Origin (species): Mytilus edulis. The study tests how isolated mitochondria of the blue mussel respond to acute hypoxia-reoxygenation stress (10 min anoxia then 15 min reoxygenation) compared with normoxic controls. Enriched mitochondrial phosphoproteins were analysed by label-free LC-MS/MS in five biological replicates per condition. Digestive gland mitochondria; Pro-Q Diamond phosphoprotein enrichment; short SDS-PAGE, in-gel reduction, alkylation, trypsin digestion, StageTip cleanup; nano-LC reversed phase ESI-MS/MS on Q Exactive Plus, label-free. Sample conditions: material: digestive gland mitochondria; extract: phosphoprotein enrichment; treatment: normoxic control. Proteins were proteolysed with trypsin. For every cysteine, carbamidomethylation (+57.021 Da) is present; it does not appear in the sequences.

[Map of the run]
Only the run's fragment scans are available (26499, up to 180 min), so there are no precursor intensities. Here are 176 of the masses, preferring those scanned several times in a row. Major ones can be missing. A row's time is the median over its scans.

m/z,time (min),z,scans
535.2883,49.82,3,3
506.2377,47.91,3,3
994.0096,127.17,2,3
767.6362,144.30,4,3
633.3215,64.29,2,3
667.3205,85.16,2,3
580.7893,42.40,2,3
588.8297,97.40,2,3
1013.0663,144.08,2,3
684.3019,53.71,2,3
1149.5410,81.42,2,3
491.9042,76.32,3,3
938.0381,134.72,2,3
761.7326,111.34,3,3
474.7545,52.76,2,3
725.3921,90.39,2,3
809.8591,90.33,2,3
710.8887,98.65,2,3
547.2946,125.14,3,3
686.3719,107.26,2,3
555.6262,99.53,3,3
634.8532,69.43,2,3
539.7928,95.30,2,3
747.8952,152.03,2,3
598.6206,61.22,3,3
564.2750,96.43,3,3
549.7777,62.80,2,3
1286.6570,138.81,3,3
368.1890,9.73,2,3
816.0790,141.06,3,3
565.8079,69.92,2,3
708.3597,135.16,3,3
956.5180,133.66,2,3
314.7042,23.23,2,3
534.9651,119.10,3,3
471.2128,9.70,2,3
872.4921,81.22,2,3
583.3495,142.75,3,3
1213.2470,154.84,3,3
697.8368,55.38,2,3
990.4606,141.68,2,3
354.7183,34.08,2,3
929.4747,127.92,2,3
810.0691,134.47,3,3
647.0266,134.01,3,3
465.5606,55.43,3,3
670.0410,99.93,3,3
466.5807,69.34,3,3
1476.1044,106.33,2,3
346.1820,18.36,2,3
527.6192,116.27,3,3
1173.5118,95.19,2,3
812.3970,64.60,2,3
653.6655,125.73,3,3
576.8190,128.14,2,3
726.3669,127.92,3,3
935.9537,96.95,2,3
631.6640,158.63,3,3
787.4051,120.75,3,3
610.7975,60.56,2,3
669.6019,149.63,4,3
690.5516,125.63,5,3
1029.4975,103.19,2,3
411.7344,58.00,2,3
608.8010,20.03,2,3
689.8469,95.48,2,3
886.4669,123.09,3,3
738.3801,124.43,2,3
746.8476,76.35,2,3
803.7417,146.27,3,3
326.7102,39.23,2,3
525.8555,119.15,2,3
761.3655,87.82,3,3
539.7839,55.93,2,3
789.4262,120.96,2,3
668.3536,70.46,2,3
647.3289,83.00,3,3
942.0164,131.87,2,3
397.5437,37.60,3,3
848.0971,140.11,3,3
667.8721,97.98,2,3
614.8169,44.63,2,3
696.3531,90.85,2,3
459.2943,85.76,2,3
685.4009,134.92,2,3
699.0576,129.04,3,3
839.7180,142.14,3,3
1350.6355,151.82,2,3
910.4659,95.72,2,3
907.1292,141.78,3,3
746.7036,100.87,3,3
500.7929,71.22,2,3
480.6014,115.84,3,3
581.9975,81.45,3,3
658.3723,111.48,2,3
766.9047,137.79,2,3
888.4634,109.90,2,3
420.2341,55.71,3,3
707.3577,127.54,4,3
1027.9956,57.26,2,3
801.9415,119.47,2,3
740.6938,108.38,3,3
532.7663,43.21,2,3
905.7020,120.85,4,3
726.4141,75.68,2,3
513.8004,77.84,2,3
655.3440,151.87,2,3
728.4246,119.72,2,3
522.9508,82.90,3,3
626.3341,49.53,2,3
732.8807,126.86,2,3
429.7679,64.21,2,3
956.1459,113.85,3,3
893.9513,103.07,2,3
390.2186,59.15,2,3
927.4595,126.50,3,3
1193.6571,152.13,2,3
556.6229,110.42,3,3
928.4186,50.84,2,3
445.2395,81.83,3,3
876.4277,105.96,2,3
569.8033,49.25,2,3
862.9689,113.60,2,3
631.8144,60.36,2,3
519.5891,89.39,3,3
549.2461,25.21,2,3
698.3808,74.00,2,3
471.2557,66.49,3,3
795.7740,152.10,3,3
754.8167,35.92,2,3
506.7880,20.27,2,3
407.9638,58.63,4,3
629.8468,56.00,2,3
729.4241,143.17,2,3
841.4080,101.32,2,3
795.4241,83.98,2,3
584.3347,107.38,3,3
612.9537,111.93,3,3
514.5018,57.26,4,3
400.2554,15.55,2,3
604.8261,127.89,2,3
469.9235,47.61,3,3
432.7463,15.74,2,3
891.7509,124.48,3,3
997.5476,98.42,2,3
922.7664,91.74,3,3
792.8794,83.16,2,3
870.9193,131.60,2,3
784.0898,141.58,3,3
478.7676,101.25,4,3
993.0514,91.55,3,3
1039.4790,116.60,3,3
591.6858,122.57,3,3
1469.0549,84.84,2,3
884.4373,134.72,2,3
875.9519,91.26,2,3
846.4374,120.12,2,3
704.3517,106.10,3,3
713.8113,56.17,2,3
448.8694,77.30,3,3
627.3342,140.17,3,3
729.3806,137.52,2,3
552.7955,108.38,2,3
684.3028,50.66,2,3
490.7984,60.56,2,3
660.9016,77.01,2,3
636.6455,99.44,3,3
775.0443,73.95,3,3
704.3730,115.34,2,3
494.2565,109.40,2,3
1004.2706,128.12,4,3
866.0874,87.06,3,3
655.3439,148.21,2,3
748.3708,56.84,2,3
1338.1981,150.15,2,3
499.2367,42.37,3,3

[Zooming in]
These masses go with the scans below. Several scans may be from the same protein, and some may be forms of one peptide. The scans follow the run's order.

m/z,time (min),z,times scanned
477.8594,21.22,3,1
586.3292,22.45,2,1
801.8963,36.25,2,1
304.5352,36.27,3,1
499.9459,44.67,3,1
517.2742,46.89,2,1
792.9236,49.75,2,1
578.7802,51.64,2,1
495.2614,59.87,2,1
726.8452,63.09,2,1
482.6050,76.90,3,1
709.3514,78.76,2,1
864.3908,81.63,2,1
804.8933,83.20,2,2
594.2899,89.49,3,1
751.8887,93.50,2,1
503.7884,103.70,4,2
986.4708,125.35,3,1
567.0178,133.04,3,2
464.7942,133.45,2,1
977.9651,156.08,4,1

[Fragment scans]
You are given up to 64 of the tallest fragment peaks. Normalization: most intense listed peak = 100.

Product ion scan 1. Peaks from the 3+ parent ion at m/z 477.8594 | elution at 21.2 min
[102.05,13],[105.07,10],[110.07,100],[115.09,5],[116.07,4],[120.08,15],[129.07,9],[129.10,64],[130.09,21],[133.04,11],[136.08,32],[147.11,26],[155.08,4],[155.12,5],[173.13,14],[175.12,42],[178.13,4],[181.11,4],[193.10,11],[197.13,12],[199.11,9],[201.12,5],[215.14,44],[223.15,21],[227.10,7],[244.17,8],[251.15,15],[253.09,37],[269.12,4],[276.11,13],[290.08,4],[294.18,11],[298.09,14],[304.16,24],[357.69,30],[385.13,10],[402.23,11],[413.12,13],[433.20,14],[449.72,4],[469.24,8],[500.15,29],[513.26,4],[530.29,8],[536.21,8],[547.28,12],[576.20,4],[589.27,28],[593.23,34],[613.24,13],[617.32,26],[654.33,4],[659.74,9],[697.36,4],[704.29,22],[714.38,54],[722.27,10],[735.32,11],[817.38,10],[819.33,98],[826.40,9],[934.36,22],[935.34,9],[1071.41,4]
Assignment: LSCHDPECEER
Reliability: very high, 99%
From: HIF1AN (MEDL_52669, A0A8S3UDU4)
Annotation: 102.05 [immonium E], 110.07 [immonium H], 133.04 [immonium C(cam)], 173.13 [a2], 175.12 [y1], 201.12 [b2], 304.16 [y2], 385.13 [internal SCH], 413.12 [internal CHD], 433.20 [y3], 500.15 [internal SCHD], 536.21 [y8 2+], 576.20 [y4-NH3], 593.23 [y4], 613.24 [b5], 659.74 [y10 2+], 722.27 [y5], 819.33 [y6], 934.36 [y7], 1071.41 [y8]

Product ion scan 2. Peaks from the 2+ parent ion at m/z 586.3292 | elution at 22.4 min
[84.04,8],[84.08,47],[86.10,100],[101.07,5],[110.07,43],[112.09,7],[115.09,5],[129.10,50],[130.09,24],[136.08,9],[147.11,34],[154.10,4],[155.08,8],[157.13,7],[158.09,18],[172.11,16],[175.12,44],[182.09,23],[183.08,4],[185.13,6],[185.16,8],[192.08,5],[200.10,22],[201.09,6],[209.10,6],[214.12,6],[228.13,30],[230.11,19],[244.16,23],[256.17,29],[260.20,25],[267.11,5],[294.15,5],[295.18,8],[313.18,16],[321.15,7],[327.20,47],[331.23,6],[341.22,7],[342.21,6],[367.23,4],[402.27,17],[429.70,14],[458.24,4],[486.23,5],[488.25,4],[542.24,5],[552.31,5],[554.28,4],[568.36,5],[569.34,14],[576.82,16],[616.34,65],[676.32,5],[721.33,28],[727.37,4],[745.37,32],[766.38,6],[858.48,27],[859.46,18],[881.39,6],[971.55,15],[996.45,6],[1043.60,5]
Assignment: QAIIEPSREK at M+1
Reliability: very high, 99%
From: Mitochondrial import inner membrane translocase subunit TIM50 (MEDL_65062, A0A8S3V7C5)
Annotation: 84.04 [immonium E-H2O], 84.08 [immonium K-NH3], 86.10 [immonium L/I], 101.07 [a1], 112.09 [immonium R-NH3], 129.10 [y1-H2O], 130.09 [y1-NH3], 147.11 [y1], 172.11 [a2], 182.09 [b2-H2O], 183.08 [b2-NH3], 200.10 [b2], 295.18 [b3-H2O], 313.18 [b3], 576.82 [prec-H2O 2+], 616.34 [y5], 727.37 [y6-H2O], 745.37 [y6], 971.55 [y8]

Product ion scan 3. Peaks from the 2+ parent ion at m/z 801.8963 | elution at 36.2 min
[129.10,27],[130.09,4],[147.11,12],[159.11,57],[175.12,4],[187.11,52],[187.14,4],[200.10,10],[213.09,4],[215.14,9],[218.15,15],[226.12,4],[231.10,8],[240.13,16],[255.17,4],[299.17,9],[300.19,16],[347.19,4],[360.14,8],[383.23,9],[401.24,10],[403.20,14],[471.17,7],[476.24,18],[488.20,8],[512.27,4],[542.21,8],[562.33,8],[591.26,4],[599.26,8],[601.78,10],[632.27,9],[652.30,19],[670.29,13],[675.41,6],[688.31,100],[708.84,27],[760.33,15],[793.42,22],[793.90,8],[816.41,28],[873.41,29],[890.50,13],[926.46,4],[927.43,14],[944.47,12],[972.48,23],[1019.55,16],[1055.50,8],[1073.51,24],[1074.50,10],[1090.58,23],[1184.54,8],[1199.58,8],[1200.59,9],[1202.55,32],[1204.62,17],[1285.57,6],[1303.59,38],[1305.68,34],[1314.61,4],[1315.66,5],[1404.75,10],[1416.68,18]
Assignment: unidentified

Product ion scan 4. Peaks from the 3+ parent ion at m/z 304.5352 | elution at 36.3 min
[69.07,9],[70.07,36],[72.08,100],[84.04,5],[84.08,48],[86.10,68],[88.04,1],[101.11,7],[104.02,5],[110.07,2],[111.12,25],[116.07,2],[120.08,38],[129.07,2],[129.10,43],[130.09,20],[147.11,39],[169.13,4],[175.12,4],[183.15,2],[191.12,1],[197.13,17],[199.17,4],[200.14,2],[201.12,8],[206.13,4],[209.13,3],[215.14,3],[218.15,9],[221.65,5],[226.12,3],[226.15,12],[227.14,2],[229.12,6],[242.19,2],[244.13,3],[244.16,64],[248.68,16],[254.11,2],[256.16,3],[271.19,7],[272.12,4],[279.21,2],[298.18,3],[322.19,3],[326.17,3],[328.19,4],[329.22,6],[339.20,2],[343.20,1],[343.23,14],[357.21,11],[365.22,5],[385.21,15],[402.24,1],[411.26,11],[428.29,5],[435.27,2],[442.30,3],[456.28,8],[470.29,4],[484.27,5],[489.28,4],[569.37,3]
Assignment: IKDLVVPK
Reliability: low, 50%
Competing matches: LKDLVVPK [low, 50%]
I/L variants: identical fragment masses.
From: Lon protease homolog, mitochondrial (MEDL_3219, A0A8S3PXH2)
Annotation (top candidate): 70.07 [immonium P], 72.08 [immonium V], 84.08 [immonium K-NH3], 86.10 [immonium L/I], 88.04 [immonium D], 101.11 [immonium K], 129.10 [y1-H2O], 130.09 [y1-NH3], 147.11 [y1], 169.13 [internal VP-CO], 197.13 [internal VP], 201.12 [internal DL-CO], 221.65 [y4 2+], 226.15 [y2-H2O], 227.14 [y2-NH3], 229.12 [internal DL], 242.19 [b2], 244.13 [internal KD], 244.16 [y2], 328.19 [internal DLV], 329.22 [a3], 339.20 [b3-H2O], 343.23 [y3], 357.21 [b3], 442.30 [y4], 456.28 [internal KDLV], 470.29 [b4], 569.37 [b5]

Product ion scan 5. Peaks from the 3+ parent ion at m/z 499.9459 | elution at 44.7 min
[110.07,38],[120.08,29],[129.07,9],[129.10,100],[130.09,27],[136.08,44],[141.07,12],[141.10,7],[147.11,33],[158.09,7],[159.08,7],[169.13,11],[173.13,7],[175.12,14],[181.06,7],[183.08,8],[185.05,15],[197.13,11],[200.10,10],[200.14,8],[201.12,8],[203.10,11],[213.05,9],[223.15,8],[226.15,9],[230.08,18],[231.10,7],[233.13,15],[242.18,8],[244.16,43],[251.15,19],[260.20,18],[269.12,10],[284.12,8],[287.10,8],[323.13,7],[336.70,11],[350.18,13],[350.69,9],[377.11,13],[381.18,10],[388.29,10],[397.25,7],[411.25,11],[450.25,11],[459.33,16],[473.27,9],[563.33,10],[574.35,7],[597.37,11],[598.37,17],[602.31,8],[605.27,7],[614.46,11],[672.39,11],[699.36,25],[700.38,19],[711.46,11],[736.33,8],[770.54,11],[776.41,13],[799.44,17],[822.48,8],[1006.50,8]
Assignment: AQLHLHVPEGATPK
Reliability: very high, 99%
From: Lon protease homolog, mitochondrial (MEDL_3219, A0A8S3PXH2)
Annotation: 110.07 [immonium H], 129.10 [y1-H2O], 130.09 [y1-NH3], 147.11 [y1], 183.08 [b2-NH3], 200.10 [b2], 226.15 [y2-H2O], 244.16 [y2], 284.12 [internal PEG], 350.18 [y7 2+], 350.69 [b6 2+], 450.25 [b4], 473.27 [y5], 563.33 [b5], 602.31 [y6], 672.39 [a6], 699.36 [y7], 700.38 [b6], 799.44 [b7]

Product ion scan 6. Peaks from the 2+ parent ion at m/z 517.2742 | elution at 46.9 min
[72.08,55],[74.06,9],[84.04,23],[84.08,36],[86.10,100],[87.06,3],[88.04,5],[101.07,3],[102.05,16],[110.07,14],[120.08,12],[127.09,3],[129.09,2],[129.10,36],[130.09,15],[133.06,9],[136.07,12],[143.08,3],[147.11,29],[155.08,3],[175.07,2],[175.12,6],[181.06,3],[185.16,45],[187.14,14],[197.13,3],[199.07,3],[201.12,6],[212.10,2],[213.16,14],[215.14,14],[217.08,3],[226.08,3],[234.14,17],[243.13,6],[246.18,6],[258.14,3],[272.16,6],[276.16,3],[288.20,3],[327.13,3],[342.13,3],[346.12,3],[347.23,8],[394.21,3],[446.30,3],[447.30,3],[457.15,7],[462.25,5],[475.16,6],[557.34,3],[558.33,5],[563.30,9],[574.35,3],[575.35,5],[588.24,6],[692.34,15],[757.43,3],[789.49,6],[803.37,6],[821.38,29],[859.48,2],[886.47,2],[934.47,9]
Assignment: VLEETDISK
Reliability: very high, 99%
From: a variant or close relative of Lon protease homolog, mitochondrial (MEDL_3219, A0A8S3PXH2)
Annotation: 72.08 [immonium V], 74.06 [immonium T], 84.04 [immonium E-H2O], 84.08 [immonium K-NH3], 86.10 [immonium L/I], 88.04 [immonium D], 102.05 [immonium E], 129.10 [y1-H2O], 130.09 [y1-NH3], 147.11 [y1], 185.16 [a2], 199.07 [internal TD-H2O], 201.12 [internal IS], 213.16 [b2], 215.14 [internal LE-CO], 217.08 [internal TD], 234.14 [y2], 243.13 [internal LE], 346.12 [internal ETD], 347.23 [y3], 462.25 [y4], 475.16 [internal EETD], 563.30 [y5], 692.34 [y6], 803.37 [y7-H2O], 821.38 [y7], 934.47 [y8]

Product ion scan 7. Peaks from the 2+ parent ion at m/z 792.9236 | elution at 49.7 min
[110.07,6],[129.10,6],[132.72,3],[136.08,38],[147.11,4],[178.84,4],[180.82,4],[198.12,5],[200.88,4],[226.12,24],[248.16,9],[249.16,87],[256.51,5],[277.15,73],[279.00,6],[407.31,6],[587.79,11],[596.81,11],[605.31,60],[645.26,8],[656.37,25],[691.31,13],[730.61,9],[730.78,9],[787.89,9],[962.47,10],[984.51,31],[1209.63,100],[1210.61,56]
Assignment: YLVPQAQEHTGITK
Reliability: high, 90%
From: Lon protease homolog, mitochondrial (MEDL_3219, A0A8S3PXH2)
Annotation: 110.07 [immonium H], 129.10 [y1-H2O], 136.08 [immonium Y], 147.11 [y1], 198.12 [internal PQ-CO], 226.12 [internal PQ], 248.16 [y2], 249.16 [a2], 277.15 [b2], 596.81 [y11-NH3 2+], 605.31 [y11 2+], 656.37 [y6], 691.31 [internal PQAQEH], 984.51 [y9], 1209.63 [y11]

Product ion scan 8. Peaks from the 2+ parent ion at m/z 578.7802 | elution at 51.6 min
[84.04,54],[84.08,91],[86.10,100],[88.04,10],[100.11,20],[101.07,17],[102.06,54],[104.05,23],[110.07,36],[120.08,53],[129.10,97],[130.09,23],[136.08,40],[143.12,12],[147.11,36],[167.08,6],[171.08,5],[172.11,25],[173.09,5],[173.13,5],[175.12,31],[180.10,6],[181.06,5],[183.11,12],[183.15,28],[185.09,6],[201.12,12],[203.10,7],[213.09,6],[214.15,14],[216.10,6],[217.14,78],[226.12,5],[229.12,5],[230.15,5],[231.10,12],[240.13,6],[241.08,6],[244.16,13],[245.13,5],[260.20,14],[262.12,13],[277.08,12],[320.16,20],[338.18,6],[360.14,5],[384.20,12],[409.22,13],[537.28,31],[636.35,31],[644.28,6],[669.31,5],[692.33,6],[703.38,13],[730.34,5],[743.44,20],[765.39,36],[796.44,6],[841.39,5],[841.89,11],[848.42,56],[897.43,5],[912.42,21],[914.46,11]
Assignment: MIM(ox)EVQAYR
Reliability: very high, 99%
From: Lon protease homolog, mitochondrial (MEDL_3219, A0A8S3PXH2)
Annotation: 84.04 [immonium E-H2O], 86.10 [immonium L/I], 101.07 [immonium Q], 102.06 [immonium E], 104.05 [immonium M], 136.08 [immonium Y], 175.12 [y1], 217.14 [a2], 245.13 [b2], 338.18 [y2], 409.22 [y3], 537.28 [y4], 636.35 [y5], 765.39 [y6], 848.42 [y7-CH4SO], 912.42 [y7]

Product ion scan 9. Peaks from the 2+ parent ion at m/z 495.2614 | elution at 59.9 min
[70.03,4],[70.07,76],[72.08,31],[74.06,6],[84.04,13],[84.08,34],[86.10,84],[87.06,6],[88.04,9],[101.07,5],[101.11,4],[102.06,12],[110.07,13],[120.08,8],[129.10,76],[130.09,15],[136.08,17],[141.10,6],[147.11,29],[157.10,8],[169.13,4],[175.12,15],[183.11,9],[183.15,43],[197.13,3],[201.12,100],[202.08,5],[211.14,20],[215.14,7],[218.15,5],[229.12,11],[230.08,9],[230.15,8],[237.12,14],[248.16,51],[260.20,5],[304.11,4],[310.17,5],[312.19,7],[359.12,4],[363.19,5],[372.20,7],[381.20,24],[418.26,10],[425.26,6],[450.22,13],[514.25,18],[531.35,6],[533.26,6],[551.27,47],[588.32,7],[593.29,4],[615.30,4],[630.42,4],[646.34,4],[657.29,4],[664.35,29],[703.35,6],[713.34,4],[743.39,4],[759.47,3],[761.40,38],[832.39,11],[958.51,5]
Assignment: DLPLTSDTK
Reliability: very high, 99%
From: Lon protease homolog, mitochondrial (MEDL_3219, A0A8S3PXH2)
Annotation: 70.07 [immonium P], 74.06 [immonium T], 84.08 [immonium K-NH3], 86.10 [immonium L/I], 88.04 [a1], 101.11 [immonium K], 129.10 [y1-H2O], 130.09 [y1-NH3], 147.11 [y1], 183.15 [internal LP-CO], 197.13 [internal LT-H2O], 201.12 [a2], 211.14 [internal LP], 215.14 [internal LT], 229.12 [b2], 230.15 [y2-H2O], 248.16 [y2], 304.11 [internal TSD], 312.19 [internal PLT], 363.19 [y3], 372.20 [y7-H2O 2+], 381.20 [y7 2+], 450.22 [y4], 514.25 [internal PLTSD], 533.26 [y5-H2O], 551.27 [y5], 615.30 [internal PLTSDT], 646.34 [y6-H2O], 664.35 [y6], 743.39 [y7-H2O], 761.40 [y7]

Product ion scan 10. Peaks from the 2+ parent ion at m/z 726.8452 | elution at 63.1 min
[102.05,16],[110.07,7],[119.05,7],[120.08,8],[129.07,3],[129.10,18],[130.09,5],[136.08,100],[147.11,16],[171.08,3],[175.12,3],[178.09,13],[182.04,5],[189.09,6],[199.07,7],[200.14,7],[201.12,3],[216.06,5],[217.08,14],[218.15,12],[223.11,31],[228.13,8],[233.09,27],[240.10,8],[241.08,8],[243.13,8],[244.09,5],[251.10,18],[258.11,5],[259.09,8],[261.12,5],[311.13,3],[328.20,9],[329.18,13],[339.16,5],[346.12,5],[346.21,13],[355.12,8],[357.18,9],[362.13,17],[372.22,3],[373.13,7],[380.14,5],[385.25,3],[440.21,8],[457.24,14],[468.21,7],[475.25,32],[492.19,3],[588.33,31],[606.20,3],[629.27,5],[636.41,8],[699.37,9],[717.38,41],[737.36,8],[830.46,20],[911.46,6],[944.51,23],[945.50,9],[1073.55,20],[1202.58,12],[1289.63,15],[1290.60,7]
Assignment: YSEENLEIEQAK
Reliability: very high, 99%
From: Lon protease homolog, mitochondrial (MEDL_3219, A0A8S3PXH2)
Annotation: 102.05 [immonium E], 129.10 [y1-H2O], 130.09 [y1-NH3], 136.08 [immonium Y], 147.11 [y1], 189.09 [internal SE-CO], 199.07 [internal SE-H2O], 200.14 [y2-H2O], 201.12 [y2-NH3], 217.08 [internal SE], 218.15 [y2], 223.11 [a2], 228.13 [internal NL], 233.09 [b2-H2O], 240.10 [internal EQ-H2O], 241.08 [internal EE-H2O], 243.13 [internal LE], 244.09 [internal EN], 251.10 [b2], 258.11 [internal EQ], 259.09 [internal EE], 328.20 [y3-H2O], 329.18 [y3-NH3], 339.16 [internal ENL-H2O], 346.12 [internal SEE], 346.21 [y3], 355.12 [internal EEN-H2O], 357.18 [internal ENL], 362.13 [b3-H2O], 373.13 [internal EEN], 380.14 [b3], 457.24 [y4-H2O], 475.25 [y4], 588.33 [y5], 606.20 [b5-NH3], 699.37 [y6-H2O], 717.38 [y6], 830.46 [y7], 944.51 [y8], 1073.55 [y9], 1202.58 [y10], 1289.63 [y11]

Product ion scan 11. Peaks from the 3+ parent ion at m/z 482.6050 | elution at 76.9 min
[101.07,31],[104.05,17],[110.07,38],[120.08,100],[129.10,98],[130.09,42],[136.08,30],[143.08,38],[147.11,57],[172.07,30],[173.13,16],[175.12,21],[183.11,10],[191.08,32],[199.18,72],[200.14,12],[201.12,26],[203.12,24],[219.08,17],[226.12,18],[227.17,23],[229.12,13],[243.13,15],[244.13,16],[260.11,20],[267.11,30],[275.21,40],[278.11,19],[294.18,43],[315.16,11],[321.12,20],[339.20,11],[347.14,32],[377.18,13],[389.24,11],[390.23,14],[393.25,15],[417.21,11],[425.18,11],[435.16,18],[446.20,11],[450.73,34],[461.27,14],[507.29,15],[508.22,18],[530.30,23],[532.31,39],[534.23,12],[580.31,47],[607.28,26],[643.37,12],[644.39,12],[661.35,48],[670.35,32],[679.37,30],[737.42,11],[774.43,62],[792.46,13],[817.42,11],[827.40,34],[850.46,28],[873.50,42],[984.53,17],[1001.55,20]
Assignment: ILSMQVLEAADKK
Reliability: very high, 99%
From: Lon protease homolog, mitochondrial (MEDL_3219, A0A8S3PXH2)
Annotation: 101.07 [immonium Q], 104.05 [immonium M], 129.10 [y1-H2O], 130.09 [y1-NH3], 147.11 [y1], 199.18 [a2], 227.17 [b2], 275.21 [y2], 315.16 [internal ADK], 347.14 [internal SMQ], 390.23 [y3], 446.20 [internal SMQV], 461.27 [y4], 532.31 [y5], 661.35 [y6], 774.43 [y7], 873.50 [y8], 984.53 [y9-NH3], 1001.55 [y9]

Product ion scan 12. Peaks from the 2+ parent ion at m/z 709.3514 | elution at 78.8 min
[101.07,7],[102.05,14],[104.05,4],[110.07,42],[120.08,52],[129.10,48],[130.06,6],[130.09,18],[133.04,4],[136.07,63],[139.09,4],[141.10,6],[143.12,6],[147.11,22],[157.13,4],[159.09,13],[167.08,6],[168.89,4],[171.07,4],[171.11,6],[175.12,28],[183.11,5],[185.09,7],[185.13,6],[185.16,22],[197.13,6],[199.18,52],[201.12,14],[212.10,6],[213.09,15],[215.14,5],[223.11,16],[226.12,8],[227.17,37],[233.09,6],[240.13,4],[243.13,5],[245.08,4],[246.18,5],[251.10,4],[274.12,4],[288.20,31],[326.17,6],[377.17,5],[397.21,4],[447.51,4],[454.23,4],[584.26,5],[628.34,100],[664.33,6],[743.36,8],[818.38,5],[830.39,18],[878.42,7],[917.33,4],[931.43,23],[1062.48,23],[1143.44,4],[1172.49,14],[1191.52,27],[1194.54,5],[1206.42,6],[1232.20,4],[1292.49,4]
Assignment: LLEMTSDPNEIR
Reliability: very high, 99%
From: Aminopeptidase Ey,Puromycin-sensitive aminopeptidase-like protein,Aminopeptidase N (MEDL_624, A0A8S3PQB5)
Annotation: 102.05 [immonium E], 104.05 [immonium M], 175.12 [y1], 199.18 [a2], 227.17 [b2], 288.20 [y2], 628.34 [y5], 743.36 [y6], 830.39 [y7], 931.43 [y8], 1062.48 [y9], 1191.52 [y10]

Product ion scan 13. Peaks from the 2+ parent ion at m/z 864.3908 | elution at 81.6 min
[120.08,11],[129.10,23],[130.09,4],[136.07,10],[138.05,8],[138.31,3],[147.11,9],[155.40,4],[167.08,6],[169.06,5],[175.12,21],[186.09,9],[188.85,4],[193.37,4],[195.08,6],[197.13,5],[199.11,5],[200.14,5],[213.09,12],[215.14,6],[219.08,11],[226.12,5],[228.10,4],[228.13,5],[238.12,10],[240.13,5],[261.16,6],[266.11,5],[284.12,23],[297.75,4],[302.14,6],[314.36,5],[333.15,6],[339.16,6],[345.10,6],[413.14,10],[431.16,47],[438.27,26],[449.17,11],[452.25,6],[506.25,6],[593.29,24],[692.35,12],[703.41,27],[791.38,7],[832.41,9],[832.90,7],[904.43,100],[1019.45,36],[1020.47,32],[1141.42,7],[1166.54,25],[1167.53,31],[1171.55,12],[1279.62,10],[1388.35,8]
Assignment: ETAM(ox)LFDPDVSSASNK
Reliability: very high, 99%
From: Aminopeptidase Ey,Puromycin-sensitive aminopeptidase-like protein,Aminopeptidase N (MEDL_624, A0A8S3PQB5)
Annotation: 120.08 [immonium F], 129.10 [y1-H2O], 130.09 [y1-NH3], 147.11 [y1], 213.09 [b2-H2O], 219.08 [internal AM(ox)], 261.16 [y2], 284.12 [b3-H2O], 302.14 [b3], 431.16 [b4-H2O], 449.17 [b4], 506.25 [y5], 593.29 [y6], 692.35 [y7], 904.43 [y9], 1019.45 [y10], 1166.54 [y11], 1279.62 [y12]

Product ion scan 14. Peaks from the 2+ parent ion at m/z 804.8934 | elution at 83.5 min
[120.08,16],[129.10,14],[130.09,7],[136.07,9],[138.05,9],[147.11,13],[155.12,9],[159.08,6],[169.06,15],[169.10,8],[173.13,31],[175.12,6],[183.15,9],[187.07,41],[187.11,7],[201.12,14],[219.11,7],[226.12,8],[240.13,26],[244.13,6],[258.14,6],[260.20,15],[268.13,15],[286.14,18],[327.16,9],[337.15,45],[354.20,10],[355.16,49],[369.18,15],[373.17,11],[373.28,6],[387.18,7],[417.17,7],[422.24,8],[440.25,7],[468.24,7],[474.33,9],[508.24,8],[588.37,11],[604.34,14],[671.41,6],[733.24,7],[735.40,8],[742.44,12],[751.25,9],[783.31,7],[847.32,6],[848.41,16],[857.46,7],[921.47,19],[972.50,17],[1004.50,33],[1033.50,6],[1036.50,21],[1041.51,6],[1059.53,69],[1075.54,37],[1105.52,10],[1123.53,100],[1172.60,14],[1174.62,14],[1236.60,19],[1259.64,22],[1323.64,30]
Assignment: EGVSISDDAM(ox)NTLIK
Reliability: very high, 99%
From: Lon protease homolog, mitochondrial (MEDL_3219, A0A8S3PXH2)
Annotation: 129.10 [y1-H2O], 130.09 [y1-NH3], 147.11 [y1], 159.08 [a2], 169.06 [b2-H2O], 169.10 [internal VS-H2O], 173.13 [internal SI-CO], 187.07 [b2], 187.11 [internal VS], 201.12 [internal SI], 226.12 [internal GVS-H2O], 244.13 [internal GVS], 258.14 [a3], 260.20 [y2], 268.13 [b3-H2O], 286.14 [b3], 355.16 [b4-H2O], 373.17 [b4], 373.28 [y3], 468.24 [b5-H2O], 474.33 [y4], 588.37 [y5], 671.41 [y6-CH4SO], 735.40 [y6], 742.44 [y7-CH4SO], 857.46 [y8-CH4SO], 921.47 [y8], 972.50 [y9-CH4SO], 1036.50 [y9], 1059.53 [y10-CH4SO], 1105.52 [y10-H2O], 1123.53 [y10], 1172.60 [y11-CH4SO], 1236.60 [y11], 1259.64 [y12-CH4SO], 1323.64 [y12]

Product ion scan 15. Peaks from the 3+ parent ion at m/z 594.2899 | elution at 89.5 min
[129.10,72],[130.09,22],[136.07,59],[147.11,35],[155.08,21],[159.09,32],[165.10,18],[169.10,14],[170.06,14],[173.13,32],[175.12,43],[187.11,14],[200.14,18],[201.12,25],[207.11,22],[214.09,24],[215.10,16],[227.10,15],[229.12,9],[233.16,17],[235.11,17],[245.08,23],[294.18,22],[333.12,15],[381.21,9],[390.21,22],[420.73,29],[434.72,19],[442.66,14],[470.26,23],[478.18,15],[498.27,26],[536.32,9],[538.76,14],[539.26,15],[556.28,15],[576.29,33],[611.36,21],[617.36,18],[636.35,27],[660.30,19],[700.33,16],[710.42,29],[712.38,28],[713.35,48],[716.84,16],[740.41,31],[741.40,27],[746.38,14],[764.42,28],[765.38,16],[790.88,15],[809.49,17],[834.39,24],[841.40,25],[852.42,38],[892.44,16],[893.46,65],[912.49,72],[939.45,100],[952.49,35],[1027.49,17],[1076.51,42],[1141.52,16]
Assignment: LSFLDQHSSEFNVTR at M+1
Reliability: high, 90%
From: Lon protease homolog, mitochondrial (MEDL_3219, A0A8S3PXH2)
Annotation: 173.13 [a2], 175.12 [y1], 201.12 [b2], 538.76 [y9 2+], 539.26 [y9 2+ isotope], 636.35 [y5], 660.30 [y11 2+], 716.84 [y12 2+], 765.38 [y6], 852.42 [y7], 939.45 [y8], 1076.51 [y9]

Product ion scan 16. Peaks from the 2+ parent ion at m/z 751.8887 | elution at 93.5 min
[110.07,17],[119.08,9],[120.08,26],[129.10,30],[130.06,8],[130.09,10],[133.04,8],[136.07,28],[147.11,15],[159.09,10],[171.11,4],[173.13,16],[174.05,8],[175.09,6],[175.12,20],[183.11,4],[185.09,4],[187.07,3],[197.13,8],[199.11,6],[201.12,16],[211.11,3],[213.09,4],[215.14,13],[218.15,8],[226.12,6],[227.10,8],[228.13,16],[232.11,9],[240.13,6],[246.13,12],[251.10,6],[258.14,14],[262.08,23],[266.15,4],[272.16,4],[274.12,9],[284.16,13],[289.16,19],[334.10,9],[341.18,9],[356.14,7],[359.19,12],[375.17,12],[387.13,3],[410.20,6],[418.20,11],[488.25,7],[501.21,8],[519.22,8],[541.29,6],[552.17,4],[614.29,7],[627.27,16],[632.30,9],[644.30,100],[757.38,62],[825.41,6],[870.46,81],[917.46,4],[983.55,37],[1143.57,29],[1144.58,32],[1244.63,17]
Assignment: SGITCIILPEENR at M+1
Reliability: very high, 99%
From: Lon protease homolog, mitochondrial (MEDL_3219, A0A8S3PXH2)
Annotation: 133.04 [immonium C(cam)], 171.11 [internal GI], 175.12 [y1], 197.13 [internal IT-H2O], 199.11 [internal PE-CO], 215.14 [internal IT], 227.10 [internal PE], 240.13 [b3-H2O], 246.13 [internal CI-CO], 258.14 [b3], 262.08 [internal TC], 272.16 [internal GIT], 274.12 [internal CI], 289.16 [y2], 341.18 [b4-H2O], 356.14 [internal PEE], 359.19 [b4], 375.17 [internal ITC], 418.20 [y3], 488.25 [internal ITCI], 501.21 [b5-H2O], 519.22 [b5], 614.29 [b6-H2O], 627.27 [y5-NH3], 632.30 [b6], 644.30 [y5], 757.38 [y6], 870.46 [y7], 983.55 [y8], 1143.57 [y9], 1144.58 [y9 isotope], 1244.63 [y10]

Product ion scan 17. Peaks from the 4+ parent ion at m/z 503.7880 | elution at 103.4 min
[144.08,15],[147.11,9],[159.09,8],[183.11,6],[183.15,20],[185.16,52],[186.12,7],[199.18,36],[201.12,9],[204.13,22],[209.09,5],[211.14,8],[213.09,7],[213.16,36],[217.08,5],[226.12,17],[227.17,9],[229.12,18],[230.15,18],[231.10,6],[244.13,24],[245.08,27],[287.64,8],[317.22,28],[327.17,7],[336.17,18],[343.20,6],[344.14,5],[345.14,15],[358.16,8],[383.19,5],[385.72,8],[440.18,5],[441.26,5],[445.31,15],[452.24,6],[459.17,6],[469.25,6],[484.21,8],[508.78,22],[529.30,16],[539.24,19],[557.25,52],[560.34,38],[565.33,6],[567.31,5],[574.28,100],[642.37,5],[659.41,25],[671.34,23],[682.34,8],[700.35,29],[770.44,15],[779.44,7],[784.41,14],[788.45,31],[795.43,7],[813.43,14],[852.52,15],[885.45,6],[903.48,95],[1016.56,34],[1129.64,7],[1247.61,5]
Assignment: TKTENPLVLIDEVDKIGK
Reliability: very high, 99%
From: Lon protease homolog, mitochondrial (MEDL_3219, A0A8S3PXH2)
Annotation: 147.11 [y1], 183.15 [internal PL-CO], 185.16 [internal LV-CO], 186.12 [y2-H2O], 199.18 [internal LI-CO], 201.12 [internal ID-CO], 204.13 [y2], 211.14 [internal PL], 213.09 [internal TE-H2O], 213.16 [internal LV], 217.08 [internal DE-CO], 227.17 [internal LI], 229.12 [internal ID], 230.15 [b2], 231.10 [internal TE], 244.13 [internal DK], 245.08 [internal DE], 287.64 [b5 2+], 317.22 [y3], 327.17 [b6-H2O 2+], 336.17 [b6 2+], 343.20 [internal VDK], 344.14 [internal DEV], 345.14 [internal TEN], 358.16 [internal IDE], 385.72 [y7-H2O 2+], 445.31 [y4], 452.24 [y8 2+], 459.17 [internal DEVD], 508.78 [y9 2+], 557.25 [b5-NH3], 560.34 [y5], 565.33 [y10 2+], 574.28 [b5], 642.37 [y6-NH3], 659.41 [y6], 671.34 [b6], 770.44 [y7-H2O], 784.41 [b7], 788.45 [y7], 903.48 [y8], 1016.56 [y9], 1129.64 [y10]

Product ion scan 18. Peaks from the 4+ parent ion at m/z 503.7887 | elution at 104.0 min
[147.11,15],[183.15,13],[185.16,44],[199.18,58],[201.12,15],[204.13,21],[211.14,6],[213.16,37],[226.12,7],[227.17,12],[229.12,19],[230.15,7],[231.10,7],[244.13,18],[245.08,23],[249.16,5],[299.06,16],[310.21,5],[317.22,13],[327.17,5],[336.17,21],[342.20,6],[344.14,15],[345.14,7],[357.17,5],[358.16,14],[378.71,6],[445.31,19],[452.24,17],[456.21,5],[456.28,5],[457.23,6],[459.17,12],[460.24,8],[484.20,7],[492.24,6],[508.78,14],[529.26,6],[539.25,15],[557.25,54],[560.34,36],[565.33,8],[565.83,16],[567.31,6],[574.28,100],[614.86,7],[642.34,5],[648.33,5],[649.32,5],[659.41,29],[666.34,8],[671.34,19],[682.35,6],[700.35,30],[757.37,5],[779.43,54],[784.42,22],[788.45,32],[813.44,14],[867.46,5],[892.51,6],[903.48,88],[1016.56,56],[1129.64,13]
The same precursor as scan 17. Recurring here: that scan's y6, y7, y8, y8 2+, y9, y9 2+, y10 and y10 2+.
Assignment: TKTENPLVLIDEVDKIGK
Reliability: very high, 99%
From: Lon protease homolog, mitochondrial (MEDL_3219, A0A8S3PXH2)
Annotation: 147.11 [y1], 183.15 [internal PL-CO], 185.16 [internal LV-CO], 199.18 [internal LI-CO], 201.12 [internal ID-CO], 204.13 [y2], 211.14 [internal PL], 213.16 [internal LV], 227.17 [internal LI], 229.12 [internal ID], 230.15 [b2], 231.10 [internal TE], 244.13 [internal DK], 245.08 [internal DE], 310.21 [internal PLV], 317.22 [y3], 327.17 [b6-H2O 2+], 336.17 [b6 2+], 342.20 [internal LID], 344.14 [internal DEV], 345.14 [internal TEN], 358.16 [internal IDE], 445.31 [y4], 452.24 [y8 2+], 456.28 [internal VDKI], 457.23 [internal IDEV], 459.17 [internal DEVD], 460.24 [b4], 508.78 [y9 2+], 557.25 [b5-NH3], 560.34 [y5], 565.33 [y10 2+], 574.28 [b5], 614.86 [y11 2+], 659.41 [y6], 671.34 [b6], 784.42 [b7], 788.45 [y7], 903.48 [y8], 1016.56 [y9], 1129.64 [y10]

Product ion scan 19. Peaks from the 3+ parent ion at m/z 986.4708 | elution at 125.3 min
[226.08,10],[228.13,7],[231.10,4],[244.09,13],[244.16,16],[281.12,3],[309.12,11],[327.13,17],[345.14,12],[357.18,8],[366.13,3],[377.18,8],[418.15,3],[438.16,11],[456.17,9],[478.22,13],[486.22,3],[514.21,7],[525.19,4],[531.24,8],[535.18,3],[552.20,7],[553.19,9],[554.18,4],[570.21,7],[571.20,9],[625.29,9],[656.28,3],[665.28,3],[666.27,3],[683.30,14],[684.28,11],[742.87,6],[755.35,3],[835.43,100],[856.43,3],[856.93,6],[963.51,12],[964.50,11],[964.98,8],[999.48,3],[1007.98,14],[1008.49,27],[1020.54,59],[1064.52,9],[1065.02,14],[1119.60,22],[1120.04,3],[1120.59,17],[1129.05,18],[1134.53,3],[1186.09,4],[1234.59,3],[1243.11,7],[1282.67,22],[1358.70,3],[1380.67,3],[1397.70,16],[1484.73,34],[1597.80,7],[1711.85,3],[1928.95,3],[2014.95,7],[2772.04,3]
Assignment: ENTENIEISTDNLSDYVGKPLFTSDR
Reliability: very high, 99%
From: Lon protease homolog, mitochondrial (MEDL_3219, A0A8S3PXH2)
Annotation: 226.08 [b2-H2O], 228.13 [internal NI], 231.10 [internal TE], 244.09 [b2], 327.13 [b3-H2O], 345.14 [b3], 357.18 [internal ENI], 366.13 [internal SDY], 377.18 [y3], 418.15 [internal STDN], 456.17 [b4-H2O], 478.22 [y4], 486.22 [internal ENIE], 570.21 [b5-H2O], 571.20 [b5-NH3], 625.29 [y5], 683.30 [b6-H2O], 684.28 [b6-NH3], 742.87 [y13 2+], 835.43 [y7], 856.43 [y15 2+], 963.51 [y8], 999.48 [y18-NH3 2+], 1007.98 [y18 2+], 1008.49 [y18 2+ isotope], 1020.54 [y9], 1064.52 [y19 2+], 1065.02 [y19 2+ isotope], 1119.60 [y10], 1120.04 [y20-H2O 2+], 1129.05 [y20 2+], 1282.67 [y11], 1380.67 [y12-NH3], 1397.70 [y12], 1484.73 [y13], 1597.80 [y14], 1711.85 [y15], 2014.95 [y18]

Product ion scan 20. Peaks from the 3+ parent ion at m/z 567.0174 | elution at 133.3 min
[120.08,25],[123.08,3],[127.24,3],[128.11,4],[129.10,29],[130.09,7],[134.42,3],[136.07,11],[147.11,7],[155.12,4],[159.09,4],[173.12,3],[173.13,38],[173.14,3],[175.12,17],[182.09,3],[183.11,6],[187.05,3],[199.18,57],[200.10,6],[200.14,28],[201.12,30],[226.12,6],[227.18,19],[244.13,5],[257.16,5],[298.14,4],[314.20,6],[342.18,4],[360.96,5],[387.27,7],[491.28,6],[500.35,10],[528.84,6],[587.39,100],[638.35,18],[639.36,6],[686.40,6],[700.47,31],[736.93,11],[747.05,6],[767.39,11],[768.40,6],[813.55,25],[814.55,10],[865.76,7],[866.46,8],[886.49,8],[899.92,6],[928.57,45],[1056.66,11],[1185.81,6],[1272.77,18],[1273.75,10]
Assignment: LITVTDKDLISLLVR
Reliability: very high, 99%
From: Lon protease homolog, mitochondrial (MEDL_3219, A0A8S3PXH2)
Annotation: 173.13 [internal TV-CO], 175.12 [y1], 183.11 [internal TV-H2O], 199.18 [a2], 201.12 [internal TV], 227.18 [b2], 244.13 [internal DK], 257.16 [y2-NH3], 314.20 [internal ITV], 387.27 [y3], 491.28 [b9-H2O 2+], 500.35 [y4], 528.84 [y9 2+], 587.39 [y5], 686.40 [y12 2+], 700.47 [y6], 736.93 [y13 2+], 813.55 [y7], 886.49 [b8], 928.57 [y8], 1056.66 [y9], 1272.77 [y11]

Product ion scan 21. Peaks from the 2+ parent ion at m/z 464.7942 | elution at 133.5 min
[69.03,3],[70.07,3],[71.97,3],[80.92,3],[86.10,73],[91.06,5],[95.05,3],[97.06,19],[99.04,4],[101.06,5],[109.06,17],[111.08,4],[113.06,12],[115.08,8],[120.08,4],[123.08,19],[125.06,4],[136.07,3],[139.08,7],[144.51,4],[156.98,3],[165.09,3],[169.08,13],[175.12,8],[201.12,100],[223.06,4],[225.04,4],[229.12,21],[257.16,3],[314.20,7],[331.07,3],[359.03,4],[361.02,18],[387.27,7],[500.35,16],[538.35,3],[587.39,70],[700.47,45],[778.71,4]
Relative to scan 20, this peptide measures about 770.46 Da lighter. Shared peaks include that scan's y1, y3, y4, y5 and y6.
Assignment: DLISLLVR
Reliability: high, 90%
From: Lon protease homolog, mitochondrial (MEDL_3219, A0A8S3PXH2)
Annotation: 86.10 [immonium L/I], 175.12 [y1], 201.12 [a2], 229.12 [b2], 257.16 [y2-NH3], 314.20 [a3], 387.27 [y3], 500.35 [y4], 587.39 [y5], 700.47 [y6]

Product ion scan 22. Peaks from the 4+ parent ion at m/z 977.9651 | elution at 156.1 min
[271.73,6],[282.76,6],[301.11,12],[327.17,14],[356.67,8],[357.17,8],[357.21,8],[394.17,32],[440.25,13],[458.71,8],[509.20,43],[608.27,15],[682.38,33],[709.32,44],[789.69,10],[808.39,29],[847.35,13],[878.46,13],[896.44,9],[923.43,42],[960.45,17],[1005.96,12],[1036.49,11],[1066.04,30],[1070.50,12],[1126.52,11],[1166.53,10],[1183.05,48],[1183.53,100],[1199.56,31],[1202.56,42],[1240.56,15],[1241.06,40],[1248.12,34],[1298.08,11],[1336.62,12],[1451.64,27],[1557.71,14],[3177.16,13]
Assignment: GYQGDPASALLELLDPEQNANFLDHYLDVTVDCSK at M+1
Reliability: moderate, 80%
Competing matches: something else [very low, 20%]
From: Lon protease homolog, mitochondrial (MEDL_3219, A0A8S3PXH2), if the peptide is right
Annotation: 301.11 [internal QGD], 327.17 [internal PASA], 394.17 [y3], 440.25 [internal PASAL], 509.20 [y4], 608.27 [y5], 709.32 [y6], 808.39 [y7], 847.35 [b9], 923.43 [y8], 960.45 [b10], 1005.96 [y17 2+], 1036.49 [y9], 1183.05 [y20 2+], 1199.56 [y10], 1202.56 [b12], 1240.56 [y21 2+], 1241.06 [y21 2+ isotope], 1336.62 [y11], 1451.64 [y12]

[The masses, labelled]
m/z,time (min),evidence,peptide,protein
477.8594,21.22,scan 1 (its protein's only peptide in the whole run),LSCHDPECEER,HIF1AN (A0A8S3UDU4) (rests on one peptide)
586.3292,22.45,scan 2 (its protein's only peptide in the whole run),QAIIEPSREK at M+1,Mitochondrial import inner membrane translocase subunit TIM50 (A0A8S3V7C5) (rests on one peptide)
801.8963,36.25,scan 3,unknown,-
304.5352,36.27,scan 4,IKDLVVPK (I or L uncertain),"Lon protease homolog, mitochondrial (A0A8S3PXH2)"
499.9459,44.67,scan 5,AQLHLHVPEGATPK,"Lon protease homolog, mitochondrial (A0A8S3PXH2)"
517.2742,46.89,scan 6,VLEETDISK,"a variant or close relative of Lon protease homolog, mitochondrial (A0A8S3PXH2)"
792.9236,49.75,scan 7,YLVPQAQEHTGITK,"Lon protease homolog, mitochondrial (A0A8S3PXH2)"
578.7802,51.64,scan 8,MIM(ox)EVQAYR,"Lon protease homolog, mitochondrial (A0A8S3PXH2)"
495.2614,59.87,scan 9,DLPLTSDTK,"Lon protease homolog, mitochondrial (A0A8S3PXH2)"
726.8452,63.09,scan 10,YSEENLEIEQAK,"Lon protease homolog, mitochondrial (A0A8S3PXH2)"
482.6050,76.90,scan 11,ILSMQVLEAADKK,"Lon protease homolog, mitochondrial (A0A8S3PXH2)"
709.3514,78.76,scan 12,LLEMTSDPNEIR,"Aminopeptidase Ey,Puromycin-sensitive aminopeptidase-like protein,Aminopeptidase N (A0A8S3PQB5)"
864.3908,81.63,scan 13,ETAM(ox)LFDPDVSSASNK,"Aminopeptidase Ey,Puromycin-sensitive aminopeptidase-like protein,Aminopeptidase N (A0A8S3PQB5)"
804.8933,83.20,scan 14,EGVSISDDAM(ox)NTLIK,"Lon protease homolog, mitochondrial (A0A8S3PXH2)"
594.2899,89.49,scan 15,LSFLDQHSSEFNVTR at M+1,"Lon protease homolog, mitochondrial (A0A8S3PXH2)"
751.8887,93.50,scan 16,SGITCIILPEENR at M+1,"Lon protease homolog, mitochondrial (A0A8S3PXH2)"
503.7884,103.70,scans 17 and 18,TKTENPLVLIDEVDKIGK,"Lon protease homolog, mitochondrial (A0A8S3PXH2)"
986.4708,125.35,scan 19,ENTENIEISTDNLSDYVGKPLFTSDR,"Lon protease homolog, mitochondrial (A0A8S3PXH2)"
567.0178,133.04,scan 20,LITVTDKDLISLLVR,"Lon protease homolog, mitochondrial (A0A8S3PXH2)"
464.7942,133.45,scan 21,DLISLLVR,"Lon protease homolog, mitochondrial (A0A8S3PXH2)"
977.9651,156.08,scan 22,GYQGDPASALLELLDPEQNANFLDHYLDVTVDCSK at M+1 (uncertain),"Lon protease homolog, mitochondrial (A0A8S3PXH2), if the peptide is right"

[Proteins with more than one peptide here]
- Scans 4, 5, 6, 7, 8, 9, 10, 11, 14, 15, 16, 17, 18, 19, 20 and 21: 15 peptides of Lon protease homolog, mitochondrial (MEDL_3219, A0A8S3PXH2) or of its close relatives. Scan 22 may belong here too.
- Scans 12 and 13: 2 peptides of Aminopeptidase Ey,Puromycin-sensitive aminopeptidase-like protein,Aminopeptidase N (MEDL_624, A0A8S3PQB5). These scans cover residues 865-876 and 1278-1293 of its 1818 residues.